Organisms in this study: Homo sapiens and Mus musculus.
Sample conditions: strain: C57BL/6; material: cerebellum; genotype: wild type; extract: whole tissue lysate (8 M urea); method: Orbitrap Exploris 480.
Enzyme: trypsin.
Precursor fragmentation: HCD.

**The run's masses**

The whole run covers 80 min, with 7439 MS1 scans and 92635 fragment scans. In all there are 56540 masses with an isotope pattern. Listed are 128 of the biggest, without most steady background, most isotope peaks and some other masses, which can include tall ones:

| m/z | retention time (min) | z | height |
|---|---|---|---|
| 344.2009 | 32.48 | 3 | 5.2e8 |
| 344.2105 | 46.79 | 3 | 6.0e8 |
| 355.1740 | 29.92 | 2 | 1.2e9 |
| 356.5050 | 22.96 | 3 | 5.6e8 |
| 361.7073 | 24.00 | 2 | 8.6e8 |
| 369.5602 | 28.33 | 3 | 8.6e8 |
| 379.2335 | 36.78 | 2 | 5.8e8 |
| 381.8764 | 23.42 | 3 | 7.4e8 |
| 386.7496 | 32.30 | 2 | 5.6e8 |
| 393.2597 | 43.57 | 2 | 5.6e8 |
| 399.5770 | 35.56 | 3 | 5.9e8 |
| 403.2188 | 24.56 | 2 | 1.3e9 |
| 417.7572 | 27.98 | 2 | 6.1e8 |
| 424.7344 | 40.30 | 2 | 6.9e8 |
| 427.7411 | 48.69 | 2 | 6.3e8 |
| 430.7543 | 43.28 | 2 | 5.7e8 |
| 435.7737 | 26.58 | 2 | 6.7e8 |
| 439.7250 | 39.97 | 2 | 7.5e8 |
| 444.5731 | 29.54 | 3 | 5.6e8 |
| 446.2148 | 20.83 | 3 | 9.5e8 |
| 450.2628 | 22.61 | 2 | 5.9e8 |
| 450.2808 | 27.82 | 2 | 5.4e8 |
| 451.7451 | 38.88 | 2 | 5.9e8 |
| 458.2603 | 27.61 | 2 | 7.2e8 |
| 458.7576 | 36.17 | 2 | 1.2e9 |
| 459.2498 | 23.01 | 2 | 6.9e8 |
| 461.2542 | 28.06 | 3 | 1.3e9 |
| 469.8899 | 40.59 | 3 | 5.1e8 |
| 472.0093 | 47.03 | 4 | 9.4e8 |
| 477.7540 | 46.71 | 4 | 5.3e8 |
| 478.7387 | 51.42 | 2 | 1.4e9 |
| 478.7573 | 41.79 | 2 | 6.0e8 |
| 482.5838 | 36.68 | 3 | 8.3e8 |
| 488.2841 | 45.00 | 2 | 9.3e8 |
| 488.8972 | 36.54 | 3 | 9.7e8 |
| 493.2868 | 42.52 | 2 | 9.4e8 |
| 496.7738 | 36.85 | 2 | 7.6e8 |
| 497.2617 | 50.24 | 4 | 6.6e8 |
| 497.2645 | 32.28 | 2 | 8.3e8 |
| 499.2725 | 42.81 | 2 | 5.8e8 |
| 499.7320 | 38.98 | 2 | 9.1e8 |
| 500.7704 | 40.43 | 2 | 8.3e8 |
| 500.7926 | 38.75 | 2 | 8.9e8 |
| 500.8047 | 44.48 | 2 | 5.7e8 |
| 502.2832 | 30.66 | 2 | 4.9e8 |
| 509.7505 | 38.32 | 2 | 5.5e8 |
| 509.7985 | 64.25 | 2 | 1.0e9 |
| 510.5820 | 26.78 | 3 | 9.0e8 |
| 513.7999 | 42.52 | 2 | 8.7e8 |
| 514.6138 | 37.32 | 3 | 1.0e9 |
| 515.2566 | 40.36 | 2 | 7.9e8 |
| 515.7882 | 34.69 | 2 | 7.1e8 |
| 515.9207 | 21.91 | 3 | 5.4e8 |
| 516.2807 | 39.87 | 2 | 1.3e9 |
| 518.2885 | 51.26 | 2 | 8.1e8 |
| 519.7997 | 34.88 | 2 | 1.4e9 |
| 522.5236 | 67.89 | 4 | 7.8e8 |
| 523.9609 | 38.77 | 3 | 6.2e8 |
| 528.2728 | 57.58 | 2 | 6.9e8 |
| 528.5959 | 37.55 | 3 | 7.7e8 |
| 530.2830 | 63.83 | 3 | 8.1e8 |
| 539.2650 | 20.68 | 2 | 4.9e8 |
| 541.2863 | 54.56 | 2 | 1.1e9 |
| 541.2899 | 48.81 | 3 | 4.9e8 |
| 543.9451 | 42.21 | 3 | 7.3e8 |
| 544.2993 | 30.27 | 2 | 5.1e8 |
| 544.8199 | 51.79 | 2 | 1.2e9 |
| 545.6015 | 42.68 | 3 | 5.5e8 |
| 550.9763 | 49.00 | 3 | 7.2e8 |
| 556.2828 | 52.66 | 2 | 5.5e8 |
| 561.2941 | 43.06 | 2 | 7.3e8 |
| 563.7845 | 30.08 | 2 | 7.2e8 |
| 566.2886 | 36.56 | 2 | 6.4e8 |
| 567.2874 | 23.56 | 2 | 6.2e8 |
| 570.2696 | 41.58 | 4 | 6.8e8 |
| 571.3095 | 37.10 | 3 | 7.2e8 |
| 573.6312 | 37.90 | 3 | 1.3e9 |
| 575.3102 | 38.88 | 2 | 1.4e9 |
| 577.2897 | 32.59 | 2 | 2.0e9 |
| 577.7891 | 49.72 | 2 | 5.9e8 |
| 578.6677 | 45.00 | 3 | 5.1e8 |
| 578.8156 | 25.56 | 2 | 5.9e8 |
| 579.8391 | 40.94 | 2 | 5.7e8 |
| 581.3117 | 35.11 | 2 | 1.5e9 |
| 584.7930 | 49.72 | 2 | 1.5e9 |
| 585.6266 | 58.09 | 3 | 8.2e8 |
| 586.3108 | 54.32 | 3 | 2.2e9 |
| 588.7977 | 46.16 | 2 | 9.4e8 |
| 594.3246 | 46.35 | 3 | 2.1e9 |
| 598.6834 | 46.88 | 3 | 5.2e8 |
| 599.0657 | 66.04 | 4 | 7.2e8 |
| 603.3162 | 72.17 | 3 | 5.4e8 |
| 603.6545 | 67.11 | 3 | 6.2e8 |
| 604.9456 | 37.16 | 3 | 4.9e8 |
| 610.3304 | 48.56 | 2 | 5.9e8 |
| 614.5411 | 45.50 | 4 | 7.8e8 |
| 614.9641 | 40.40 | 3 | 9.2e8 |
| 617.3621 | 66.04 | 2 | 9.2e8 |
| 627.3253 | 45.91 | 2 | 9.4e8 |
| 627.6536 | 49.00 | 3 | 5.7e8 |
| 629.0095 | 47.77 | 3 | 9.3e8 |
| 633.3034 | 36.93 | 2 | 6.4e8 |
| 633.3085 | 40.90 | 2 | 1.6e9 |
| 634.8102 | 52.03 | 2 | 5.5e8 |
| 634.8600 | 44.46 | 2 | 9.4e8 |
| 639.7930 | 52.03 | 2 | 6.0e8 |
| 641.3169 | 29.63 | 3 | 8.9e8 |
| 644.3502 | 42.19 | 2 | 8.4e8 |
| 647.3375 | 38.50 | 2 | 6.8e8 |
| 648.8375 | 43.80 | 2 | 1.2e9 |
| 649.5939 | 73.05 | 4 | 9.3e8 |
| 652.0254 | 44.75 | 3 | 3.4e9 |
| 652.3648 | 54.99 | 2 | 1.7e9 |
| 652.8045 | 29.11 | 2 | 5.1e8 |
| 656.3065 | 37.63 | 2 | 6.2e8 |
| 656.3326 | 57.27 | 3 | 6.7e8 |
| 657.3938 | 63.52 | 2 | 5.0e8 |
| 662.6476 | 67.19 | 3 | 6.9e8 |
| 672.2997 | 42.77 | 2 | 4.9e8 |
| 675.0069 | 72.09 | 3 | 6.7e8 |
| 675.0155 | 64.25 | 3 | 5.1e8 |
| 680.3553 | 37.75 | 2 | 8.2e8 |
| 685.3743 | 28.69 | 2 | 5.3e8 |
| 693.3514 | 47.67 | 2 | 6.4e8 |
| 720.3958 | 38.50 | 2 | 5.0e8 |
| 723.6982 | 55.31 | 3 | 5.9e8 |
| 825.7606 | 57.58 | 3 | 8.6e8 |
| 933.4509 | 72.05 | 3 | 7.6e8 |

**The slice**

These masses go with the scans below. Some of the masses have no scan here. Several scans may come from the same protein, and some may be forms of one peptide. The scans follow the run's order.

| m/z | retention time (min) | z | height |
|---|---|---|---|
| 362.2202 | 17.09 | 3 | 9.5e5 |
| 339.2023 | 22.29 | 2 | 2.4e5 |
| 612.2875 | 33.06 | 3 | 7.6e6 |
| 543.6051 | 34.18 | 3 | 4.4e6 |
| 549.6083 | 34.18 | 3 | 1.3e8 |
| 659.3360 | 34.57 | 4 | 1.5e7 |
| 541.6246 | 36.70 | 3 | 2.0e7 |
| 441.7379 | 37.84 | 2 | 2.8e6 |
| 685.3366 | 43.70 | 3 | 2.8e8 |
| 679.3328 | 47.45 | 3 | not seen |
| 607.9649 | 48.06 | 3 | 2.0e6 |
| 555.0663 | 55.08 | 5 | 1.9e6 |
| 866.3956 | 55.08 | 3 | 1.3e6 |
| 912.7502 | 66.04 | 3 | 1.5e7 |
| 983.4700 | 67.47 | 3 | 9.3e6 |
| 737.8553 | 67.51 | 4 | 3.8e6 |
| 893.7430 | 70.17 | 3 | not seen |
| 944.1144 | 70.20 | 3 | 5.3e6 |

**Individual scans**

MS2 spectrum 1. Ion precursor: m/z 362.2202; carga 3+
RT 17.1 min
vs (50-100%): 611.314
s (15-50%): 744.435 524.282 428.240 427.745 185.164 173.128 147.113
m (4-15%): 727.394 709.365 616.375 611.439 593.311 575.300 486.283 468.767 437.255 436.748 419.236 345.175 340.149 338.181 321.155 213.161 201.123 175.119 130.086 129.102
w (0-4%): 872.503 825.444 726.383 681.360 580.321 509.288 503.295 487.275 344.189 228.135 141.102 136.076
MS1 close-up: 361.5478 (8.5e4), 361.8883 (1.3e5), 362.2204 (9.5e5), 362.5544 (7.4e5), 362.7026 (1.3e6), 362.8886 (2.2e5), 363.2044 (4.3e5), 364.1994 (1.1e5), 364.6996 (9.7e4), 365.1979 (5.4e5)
Peptide: LVQQLRAEK [0.99]
Fragment annotation:
* 129.102 = y_1-H2O
* 130.086 = y_1-NH3
* 147.113 = y_1
* 185.164 = a_2
* 213.161 = b_2
* 427.745 = y_7-H2O^2
* 428.240 = y_7-NH3^2
* 436.748 = y_7^2
* 486.283 = y_8^2
* 503.295 = y_4
* 616.375 = y_5
* 744.435 = y_6
* 872.503 = y_7

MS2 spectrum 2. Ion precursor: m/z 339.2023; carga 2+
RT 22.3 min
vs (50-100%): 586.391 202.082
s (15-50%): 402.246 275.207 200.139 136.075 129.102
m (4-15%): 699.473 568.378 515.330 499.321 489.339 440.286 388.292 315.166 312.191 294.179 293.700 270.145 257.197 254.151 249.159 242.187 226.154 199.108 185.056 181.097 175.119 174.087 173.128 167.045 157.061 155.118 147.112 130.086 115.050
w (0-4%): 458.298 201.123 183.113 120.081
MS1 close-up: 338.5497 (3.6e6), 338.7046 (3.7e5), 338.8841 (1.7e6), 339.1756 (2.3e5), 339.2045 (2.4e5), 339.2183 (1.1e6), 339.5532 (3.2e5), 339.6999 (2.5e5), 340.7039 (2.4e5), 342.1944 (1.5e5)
Peptide: no peptide assigned
Part of the spectrum fits: ISNIPTIKK, charge 3, m/z 338.55; its peaks: y_1 147.112, b_2 201.123, y_2 275.207, b_3 315.166, y_3 388.292, y_4 489.339, y_5 586.391, y_6 699.473

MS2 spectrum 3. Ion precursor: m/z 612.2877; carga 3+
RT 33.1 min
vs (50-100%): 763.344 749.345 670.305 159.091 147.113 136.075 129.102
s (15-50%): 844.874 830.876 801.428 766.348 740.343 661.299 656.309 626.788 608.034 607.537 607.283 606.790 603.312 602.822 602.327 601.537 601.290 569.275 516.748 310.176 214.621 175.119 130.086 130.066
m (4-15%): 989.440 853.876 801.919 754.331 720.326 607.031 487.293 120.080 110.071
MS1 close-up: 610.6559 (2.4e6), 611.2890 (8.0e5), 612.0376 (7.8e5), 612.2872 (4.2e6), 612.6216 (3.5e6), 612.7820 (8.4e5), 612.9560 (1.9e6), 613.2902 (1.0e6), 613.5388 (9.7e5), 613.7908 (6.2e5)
Peptide: RRDSAPYGEYGSWYK [0.99]
Fragment annotation:
* 129.102 = y_1-H2O
* 130.086 = y_1-NH3
* 136.075 = immonium Y
* 147.113 = y_1
* 159.091 = immonium W
* 214.621 = b_3^2
* 310.176 = y_2
* 516.748 = b_9^2
* 569.275 = b_5-NH3
* 626.788 = b_11^2
* 661.299 = b_12-H2O^2
* 670.305 = b_12^2
* 754.331 = b_13-H2O^2
* 763.344 = b_13^2
* 830.876 = y_14-H2O^2
* 844.874 = b_14^2
* 989.440 = y_8

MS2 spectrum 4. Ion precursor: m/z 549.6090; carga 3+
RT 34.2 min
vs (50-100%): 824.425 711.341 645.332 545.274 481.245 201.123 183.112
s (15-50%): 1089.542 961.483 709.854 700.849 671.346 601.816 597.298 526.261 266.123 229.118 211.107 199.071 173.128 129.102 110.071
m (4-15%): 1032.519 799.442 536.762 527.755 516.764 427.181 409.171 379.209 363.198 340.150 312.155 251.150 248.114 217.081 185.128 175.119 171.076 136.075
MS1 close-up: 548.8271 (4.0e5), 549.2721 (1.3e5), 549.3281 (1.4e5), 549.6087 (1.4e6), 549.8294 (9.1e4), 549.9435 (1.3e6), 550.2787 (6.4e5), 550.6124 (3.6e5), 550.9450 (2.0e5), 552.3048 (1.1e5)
Peptide: EVESIGAHLNAYSTR [0.99]
Fragment annotation:
* 110.071 = immonium H
* 136.075 = immonium Y
* 175.119 = y_1
* 199.071 = int. ES-H2O
* 201.123 = a_2
* 211.107 = b_2-H2O
* 217.081 = int. ES
* 229.118 = b_2
* 251.150 = int. HL
* 266.123 = int. GAH
* 340.150 = b_3-H2O
* 363.198 = y_3
* 379.209 = int. IGAH
* 427.181 = b_4-H2O
* 481.245 = y_8^2
* 516.764 = y_9^2
* 526.261 = y_4
* 536.762 = y_10-NH3^2
* 545.274 = y_10^2
* 597.298 = y_5
* 601.816 = y_11^2
* 645.332 = y_12^2
* 700.849 = y_13-H2O^2
* 709.854 = y_13^2
* 711.341 = y_6
* 824.425 = y_7
* 961.483 = y_8
* 1032.519 = y_9
* 1089.542 = y_10

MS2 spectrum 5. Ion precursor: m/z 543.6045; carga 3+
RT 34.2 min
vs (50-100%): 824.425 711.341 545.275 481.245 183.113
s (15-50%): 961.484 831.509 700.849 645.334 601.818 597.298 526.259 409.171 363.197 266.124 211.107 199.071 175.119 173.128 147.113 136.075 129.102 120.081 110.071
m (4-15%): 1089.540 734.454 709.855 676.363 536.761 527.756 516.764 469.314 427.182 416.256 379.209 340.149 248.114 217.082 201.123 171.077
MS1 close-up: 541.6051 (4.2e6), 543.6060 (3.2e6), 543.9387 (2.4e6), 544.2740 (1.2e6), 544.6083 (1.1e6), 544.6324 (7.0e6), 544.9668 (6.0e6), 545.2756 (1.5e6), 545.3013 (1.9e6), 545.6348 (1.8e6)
Compared with scan 4, this peptide measures about 18.01 Da lighter. The peaks in common include scan 4's y_6, y_7, y_8, y_8^2, y_10, y_10^2, y_11^2 and y_12^2. Shifted by that mass, divided by the ion's charge: scan 4's y_13^2 to 700.849.
Peptide: EVE[Dehydrated]SIGAHLNAYSTR [0.55]; alternatively E[Dehydrated]VESIGAHLNAYSTR [0.35]; alternatively none of these [0.10]
Fragment annotation under the best match:
* 110.071 = immonium H
* 136.075 = immonium Y
* 171.077 = int. E[Dehydrated]S-CO
* 175.119 = y_1
* 199.071 = int. E[Dehydrated]S
* 201.123 = a_2
* 211.107 = b_2-H2O
* 266.124 = int. GAH
* 340.149 = b_3
* 363.197 = y_3
* 379.209 = int. IGAH
* 409.171 = b_4-H2O
* 427.182 = b_4
* 481.245 = y_8^2
* 516.764 = b_10^2
* 526.259 = y_4
* 536.761 = y_10-NH3^2
* 545.275 = y_10^2
* 601.818 = y_11^2
* 645.334 = y_12^2
* 700.849 = y_13^2
* 711.341 = y_6
* 824.425 = y_7
* 961.484 = y_8
* 1089.540 = y_10

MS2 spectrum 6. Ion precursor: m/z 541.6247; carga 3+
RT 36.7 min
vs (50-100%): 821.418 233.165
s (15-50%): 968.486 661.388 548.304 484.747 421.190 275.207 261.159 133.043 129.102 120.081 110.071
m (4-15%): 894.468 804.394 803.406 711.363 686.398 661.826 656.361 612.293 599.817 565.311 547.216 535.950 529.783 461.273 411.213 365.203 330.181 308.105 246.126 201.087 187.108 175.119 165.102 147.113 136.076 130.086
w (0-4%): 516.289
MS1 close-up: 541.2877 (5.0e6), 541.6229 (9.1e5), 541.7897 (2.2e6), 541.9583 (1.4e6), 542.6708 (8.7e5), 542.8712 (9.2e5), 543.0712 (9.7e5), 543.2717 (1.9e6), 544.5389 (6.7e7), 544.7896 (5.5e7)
Peptide: RLSRTDLTDYLNR [0.90]
Fragment annotation:
* 136.076 = immonium Y
* 175.119 = y_1
* 365.203 = b_6^2
* 529.783 = b_9^2
* 535.950 = parent-NH3^3
* 565.311 = y_4
* 894.468 = y_7

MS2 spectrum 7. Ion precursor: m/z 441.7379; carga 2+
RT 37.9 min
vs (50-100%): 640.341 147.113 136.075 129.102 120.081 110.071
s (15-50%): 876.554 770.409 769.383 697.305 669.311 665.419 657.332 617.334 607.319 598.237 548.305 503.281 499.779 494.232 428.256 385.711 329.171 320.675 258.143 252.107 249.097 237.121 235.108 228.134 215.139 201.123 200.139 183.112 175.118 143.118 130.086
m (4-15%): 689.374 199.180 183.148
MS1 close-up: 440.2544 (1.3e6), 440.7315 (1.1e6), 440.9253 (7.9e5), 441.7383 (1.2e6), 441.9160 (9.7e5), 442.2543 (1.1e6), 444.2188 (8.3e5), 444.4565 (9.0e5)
Peptide: LEHNLEK [0.99]
Fragment annotation:
* 110.071 = immonium H
* 129.102 = y_1-H2O
* 130.086 = y_1-NH3
* 147.113 = y_1
* 215.139 = a_2
* 258.143 = y_2-H2O
* 320.675 = y_5^2
* 494.232 = b_4
* 503.281 = y_4
* 607.319 = b_5
* 640.341 = y_5
* 769.383 = y_6

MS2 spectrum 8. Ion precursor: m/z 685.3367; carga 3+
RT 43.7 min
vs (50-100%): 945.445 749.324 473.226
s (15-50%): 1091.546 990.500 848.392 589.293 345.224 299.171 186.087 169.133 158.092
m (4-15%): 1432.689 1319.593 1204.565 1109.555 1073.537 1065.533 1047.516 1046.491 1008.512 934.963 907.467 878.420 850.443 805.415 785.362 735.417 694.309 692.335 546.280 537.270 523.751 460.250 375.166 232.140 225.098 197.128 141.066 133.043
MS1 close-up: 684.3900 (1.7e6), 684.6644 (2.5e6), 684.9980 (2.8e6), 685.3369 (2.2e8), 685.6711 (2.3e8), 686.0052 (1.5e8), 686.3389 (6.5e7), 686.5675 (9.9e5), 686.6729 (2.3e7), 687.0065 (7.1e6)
Peptide: NALVSHLDGTTPVC[Carbamidomethyl]EDIGR [0.99]
Fragment annotation:
* 133.043 = immonium C(cam)
* 158.092 = a_2
* 169.133 = int. PV-CO
* 186.087 = b_2
* 197.128 = int. PV
* 225.098 = int. SH
* 232.140 = y_2
* 299.171 = b_3
* 345.224 = y_3
* 375.166 = y_6^2
* 460.250 = y_4
* 473.226 = y_8^2
* 523.751 = y_9^2
* 546.280 = b_11-H2O^2
* 589.293 = y_5
* 735.417 = b_7
* 749.324 = y_6
* 785.362 = y_14^2
* 848.392 = y_7
* 850.443 = b_8
* 878.420 = y_16^2
* 907.467 = b_9
* 934.963 = y_17^2
* 945.445 = y_8
* 990.500 = b_10-H2O
* 1008.512 = b_10
* 1046.491 = y_9
* 1091.546 = b_11-H2O
* 1109.555 = b_11
* 1204.565 = y_11
* 1319.593 = y_12

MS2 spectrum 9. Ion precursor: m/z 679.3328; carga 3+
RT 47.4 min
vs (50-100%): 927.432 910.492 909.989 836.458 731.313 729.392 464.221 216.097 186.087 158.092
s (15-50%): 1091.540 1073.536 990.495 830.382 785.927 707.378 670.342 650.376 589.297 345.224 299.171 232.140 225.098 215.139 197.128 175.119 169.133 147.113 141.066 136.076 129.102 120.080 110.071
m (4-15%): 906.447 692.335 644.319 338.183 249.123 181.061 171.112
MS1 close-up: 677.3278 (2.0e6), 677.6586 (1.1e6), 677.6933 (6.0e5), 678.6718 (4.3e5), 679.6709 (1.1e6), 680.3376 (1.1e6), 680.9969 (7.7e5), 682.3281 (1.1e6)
Peptide: NALVSHLDGTTPVC[Carbamidomethyl]E[Dehydrated]DIGR [0.20]; alternatively NALVSHLDGTTPVC[Carbamidomethyl]ED[Dehydrated]IGR [0.20]; alternatively none of these [0.60]
Fragment annotation under the best match:
* 110.071 = immonium H
* 158.092 = a_2
* 169.133 = int. PV-CO
* 171.112 = int. IG
* 175.119 = y_1
* 186.087 = b_2
* 197.128 = int. PV
* 225.098 = int. SH
* 232.140 = y_2
* 299.171 = b_3
* 338.183 = int. SHL
* 345.224 = y_3
* 464.221 = y_8^2
* 731.313 = y_6
* 830.382 = y_7
* 927.432 = y_8
* 990.495 = b_10-H2O
* 1091.540 = b_11-H2O

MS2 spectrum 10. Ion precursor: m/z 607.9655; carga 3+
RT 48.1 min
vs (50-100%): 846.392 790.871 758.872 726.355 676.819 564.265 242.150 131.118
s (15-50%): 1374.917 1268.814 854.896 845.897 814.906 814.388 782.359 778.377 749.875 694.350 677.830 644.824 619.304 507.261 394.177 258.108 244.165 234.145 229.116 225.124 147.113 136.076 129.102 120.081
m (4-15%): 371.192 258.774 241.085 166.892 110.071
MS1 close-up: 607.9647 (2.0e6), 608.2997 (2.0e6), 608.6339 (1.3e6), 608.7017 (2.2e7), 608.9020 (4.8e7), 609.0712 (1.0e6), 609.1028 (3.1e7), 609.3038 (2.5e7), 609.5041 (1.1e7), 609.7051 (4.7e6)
Peptide: IQEVDAQM[Oxidation]LRDIC[Carbamidomethyl]SK [0.99]
Fragment annotation:
* 129.102 = y_1-H2O
* 147.113 = y_1
* 225.124 = b_2-NH3
* 234.145 = y_2
* 242.150 = b_2
* 258.108 = int. QE
* 371.192 = b_3
* 394.177 = y_3
* 507.261 = y_4
* 619.304 = y_10^2
* 644.824 = y_11-CH4SO^2
* 676.819 = y_11^2
* 694.350 = y_12-CH4SO^2
* 726.355 = y_12^2
* 758.872 = y_13-CH4SO^2
* 778.377 = y_6
* 782.359 = y_13-NH3^2
* 790.871 = y_13^2
* 845.897 = y_14-H2O^2
* 846.392 = y_14-NH3^2
* 854.896 = y_14^2

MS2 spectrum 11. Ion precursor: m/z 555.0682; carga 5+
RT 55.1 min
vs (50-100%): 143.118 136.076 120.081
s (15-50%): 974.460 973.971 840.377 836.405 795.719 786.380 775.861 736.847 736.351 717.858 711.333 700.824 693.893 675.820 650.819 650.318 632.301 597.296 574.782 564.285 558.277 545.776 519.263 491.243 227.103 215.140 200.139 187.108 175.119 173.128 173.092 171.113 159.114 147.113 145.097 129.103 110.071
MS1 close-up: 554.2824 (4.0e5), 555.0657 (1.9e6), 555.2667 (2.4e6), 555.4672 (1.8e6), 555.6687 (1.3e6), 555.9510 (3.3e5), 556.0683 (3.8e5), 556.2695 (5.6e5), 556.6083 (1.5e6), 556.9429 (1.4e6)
Peptide: ATDVMAHVAGFTVAHDVSARDWQMR [0.90]
Fragment annotation:
* 110.071 = immonium H
* 120.081 = immonium F
* 145.097 = a_2
* 173.092 = b_2
* 175.119 = y_1
* 491.243 = y_12^3
* 574.782 = y_9^2
* 632.301 = y_10^2
* 650.819 = b_13^2
* 700.824 = y_11^2
* 736.351 = y_12^2
* 736.847 = y_12^2 13C
* 795.719 = y_21^3
* 836.405 = y_14^2
* 973.971 = y_17^2

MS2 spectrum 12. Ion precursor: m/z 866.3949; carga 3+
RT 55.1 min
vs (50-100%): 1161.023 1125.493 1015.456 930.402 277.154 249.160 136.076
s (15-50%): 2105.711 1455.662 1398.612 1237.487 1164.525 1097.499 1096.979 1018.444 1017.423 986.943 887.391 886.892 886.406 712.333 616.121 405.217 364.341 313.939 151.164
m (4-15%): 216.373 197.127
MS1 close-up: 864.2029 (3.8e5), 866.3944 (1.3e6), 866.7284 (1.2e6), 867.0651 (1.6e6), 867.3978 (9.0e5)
Peptide: unknown

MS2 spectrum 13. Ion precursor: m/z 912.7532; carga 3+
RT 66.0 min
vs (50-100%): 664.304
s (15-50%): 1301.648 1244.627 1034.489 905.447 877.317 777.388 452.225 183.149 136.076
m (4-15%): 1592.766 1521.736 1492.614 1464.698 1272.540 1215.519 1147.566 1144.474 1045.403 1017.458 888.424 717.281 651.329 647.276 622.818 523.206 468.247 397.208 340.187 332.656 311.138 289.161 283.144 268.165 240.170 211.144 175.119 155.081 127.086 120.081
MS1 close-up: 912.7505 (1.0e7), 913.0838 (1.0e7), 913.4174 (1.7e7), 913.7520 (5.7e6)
Peptide: YFYDQC[Carbamidomethyl]PAVAGYGPIEQLPDYNR [0.99]
Fragment annotation:
* 120.081 = immonium F
* 127.086 = int. GP-CO
* 136.076 = immonium Y
* 155.081 = int. GP
* 175.119 = y_1
* 183.149 = int. PI-CO
* 211.144 = int. PI
* 268.165 = int. PAV
* 283.144 = a_2
* 289.161 = y_2
* 311.138 = b_2
* 332.656 = y_5^2
* 340.187 = int. PIE
* 397.208 = int. GPIE
* 452.225 = y_3
* 468.247 = int. PIEQ
* 622.818 = y_10^2
* 647.276 = y_5-NH3
* 651.329 = y_11^2
* 664.304 = y_5
* 717.281 = b_5
* 777.388 = y_6
* 877.317 = b_6
* 888.424 = y_7-NH3
* 905.447 = y_7
* 1017.458 = y_8-NH3
* 1034.489 = y_8
* 1045.403 = b_8
* 1144.474 = b_9
* 1147.566 = y_9
* 1215.519 = b_10
* 1244.627 = y_10
* 1272.540 = b_11
* 1301.648 = y_11
* 1464.698 = y_12
* 1492.614 = b_13
* 1521.736 = y_13
* 1592.766 = y_14

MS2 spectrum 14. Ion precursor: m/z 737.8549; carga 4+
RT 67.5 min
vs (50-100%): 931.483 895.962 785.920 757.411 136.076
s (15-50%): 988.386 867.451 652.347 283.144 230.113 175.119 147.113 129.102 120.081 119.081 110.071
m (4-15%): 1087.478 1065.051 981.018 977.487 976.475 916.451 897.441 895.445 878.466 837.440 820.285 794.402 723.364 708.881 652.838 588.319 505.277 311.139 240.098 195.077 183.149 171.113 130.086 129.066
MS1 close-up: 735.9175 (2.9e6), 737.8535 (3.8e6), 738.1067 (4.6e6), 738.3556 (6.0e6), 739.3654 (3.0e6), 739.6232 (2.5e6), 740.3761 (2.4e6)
Against scan 13, the neutral mass is about 212.15 Da heavier. The peaks in common include scan 13's b_2 and y_1. Shifted by that mass, divided by the ion's charge: scan 13's y_11^2 to 757.411 (y_12^2 here).
Peptide: YFYDQCPAVAGYGPIEQLPDYNRIR [0.90]
Fragment annotation:
* 120.081 = immonium F
* 129.066 = int. AG
* 136.076 = immonium Y
* 171.113 = int. AV
* 175.119 = y_1
* 283.144 = a_2
* 311.139 = b_2
* 505.277 = y_12^3
* 652.347 = y_10^2
* 708.881 = y_11^2
* 757.411 = y_12^2
* 785.920 = y_13^2
* 820.285 = b_6
* 867.451 = y_14^2
* 895.962 = y_15^2
* 916.451 = y_7-NH3
* 931.483 = y_16^2
* 981.018 = y_17^2
* 988.386 = b_8
* 1065.051 = y_19^2

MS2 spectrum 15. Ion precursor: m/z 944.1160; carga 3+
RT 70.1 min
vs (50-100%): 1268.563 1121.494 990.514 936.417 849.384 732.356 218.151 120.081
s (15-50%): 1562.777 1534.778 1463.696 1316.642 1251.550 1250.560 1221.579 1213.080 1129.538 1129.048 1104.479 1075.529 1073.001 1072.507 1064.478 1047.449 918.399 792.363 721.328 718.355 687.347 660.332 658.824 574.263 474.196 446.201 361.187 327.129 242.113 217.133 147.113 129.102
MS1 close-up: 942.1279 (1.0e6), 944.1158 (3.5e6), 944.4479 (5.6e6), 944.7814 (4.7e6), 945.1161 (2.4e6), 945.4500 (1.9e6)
Peptide: not identified

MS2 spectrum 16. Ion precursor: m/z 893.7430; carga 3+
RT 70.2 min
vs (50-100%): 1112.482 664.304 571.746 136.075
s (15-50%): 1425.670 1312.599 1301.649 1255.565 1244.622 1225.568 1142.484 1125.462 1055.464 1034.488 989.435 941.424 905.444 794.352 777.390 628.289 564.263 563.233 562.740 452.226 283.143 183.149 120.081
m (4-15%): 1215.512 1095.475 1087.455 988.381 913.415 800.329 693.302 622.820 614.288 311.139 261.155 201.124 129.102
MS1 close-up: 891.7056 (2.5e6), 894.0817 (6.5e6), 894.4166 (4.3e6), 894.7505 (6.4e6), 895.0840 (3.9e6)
Against scan 13, the neutral mass is about 57.03 Da lighter. Shared peaks include scan 13's y_3, y_5, y_6, y_7, y_8, y_10, y_10^2 and y_11. Shifted by that mass: scan 13's b_8 to 988.381, b_9 to 1087.455, b_11 to 1215.512.
Peptide: YFYDQCPAVAGYGPIEQLPDYNR [0.99]
Fragment annotation:
* 120.081 = immonium F
* 136.075 = immonium Y
* 283.143 = a_2
* 311.139 = b_2
* 452.226 = y_3
* 622.820 = y_10^2
* 664.304 = y_5
* 777.390 = y_6
* 905.444 = y_7
* 988.381 = b_8
* 1034.488 = y_8
* 1087.455 = b_9
* 1215.512 = b_11
* 1244.622 = y_10
* 1301.649 = y_11

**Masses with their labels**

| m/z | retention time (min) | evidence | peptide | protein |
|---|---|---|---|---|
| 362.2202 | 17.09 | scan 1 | LVQQLRAEK | Plekha6 |
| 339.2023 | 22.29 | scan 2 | no label | - |
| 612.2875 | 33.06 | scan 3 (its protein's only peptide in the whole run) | RRDSAPYGEYGSWYK | Klc2 (rests on one peptide) |
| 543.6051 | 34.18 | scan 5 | EVE[Dehydrated]SIGAHLNAYSTR (site uncertain) | Uqcrc1 |
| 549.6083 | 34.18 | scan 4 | EVESIGAHLNAYSTR | Uqcrc1 |
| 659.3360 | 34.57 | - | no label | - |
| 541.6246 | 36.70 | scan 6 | RLSRTDLTDYLNR | Uqcrc1 |
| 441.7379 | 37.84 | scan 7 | LEHNLEK | Psap |
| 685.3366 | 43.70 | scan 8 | NALVSHLDGTTPVC[Carbamidomethyl]EDIGR | Uqcrc1 |
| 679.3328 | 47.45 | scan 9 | NALVSHLDGTTPVC[Carbamidomethyl]E[Dehydrated]DIGR (only a guess) | Uqcrc1, if the peptide is right |
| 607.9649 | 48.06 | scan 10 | IQEVDAQM[Oxidation]LRDIC[Carbamidomethyl]SK | Uqcrc1 |
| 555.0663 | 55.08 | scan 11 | ATDVMAHVAGFTVAHDVSARDWQMR | Fahd2a |
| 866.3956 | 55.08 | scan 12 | no label | - |
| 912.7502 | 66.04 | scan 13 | YFYDQC[Carbamidomethyl]PAVAGYGPIEQLPDYNR | Uqcrc1 |
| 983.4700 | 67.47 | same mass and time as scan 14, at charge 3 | YFYDQCPAVAGYGPIEQLPDYNRIR | Uqcrc1 |
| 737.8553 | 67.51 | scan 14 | YFYDQCPAVAGYGPIEQLPDYNRIR | Uqcrc1 |
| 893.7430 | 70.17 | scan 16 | YFYDQCPAVAGYGPIEQLPDYNR | Uqcrc1 |
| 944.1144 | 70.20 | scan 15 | no label | - |

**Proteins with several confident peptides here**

- Scans 4, 5, 6, 8, 10, 13, 14 and 16: 6 peptides of Cytochrome b-c1 complex subunit 1, mitochondrial (Uqcrc1, Q9CZ13). These scans cover residues 112-126, 210-222, 397-415 and 433-472 of its 480 residues. Scan 9 may belong here too.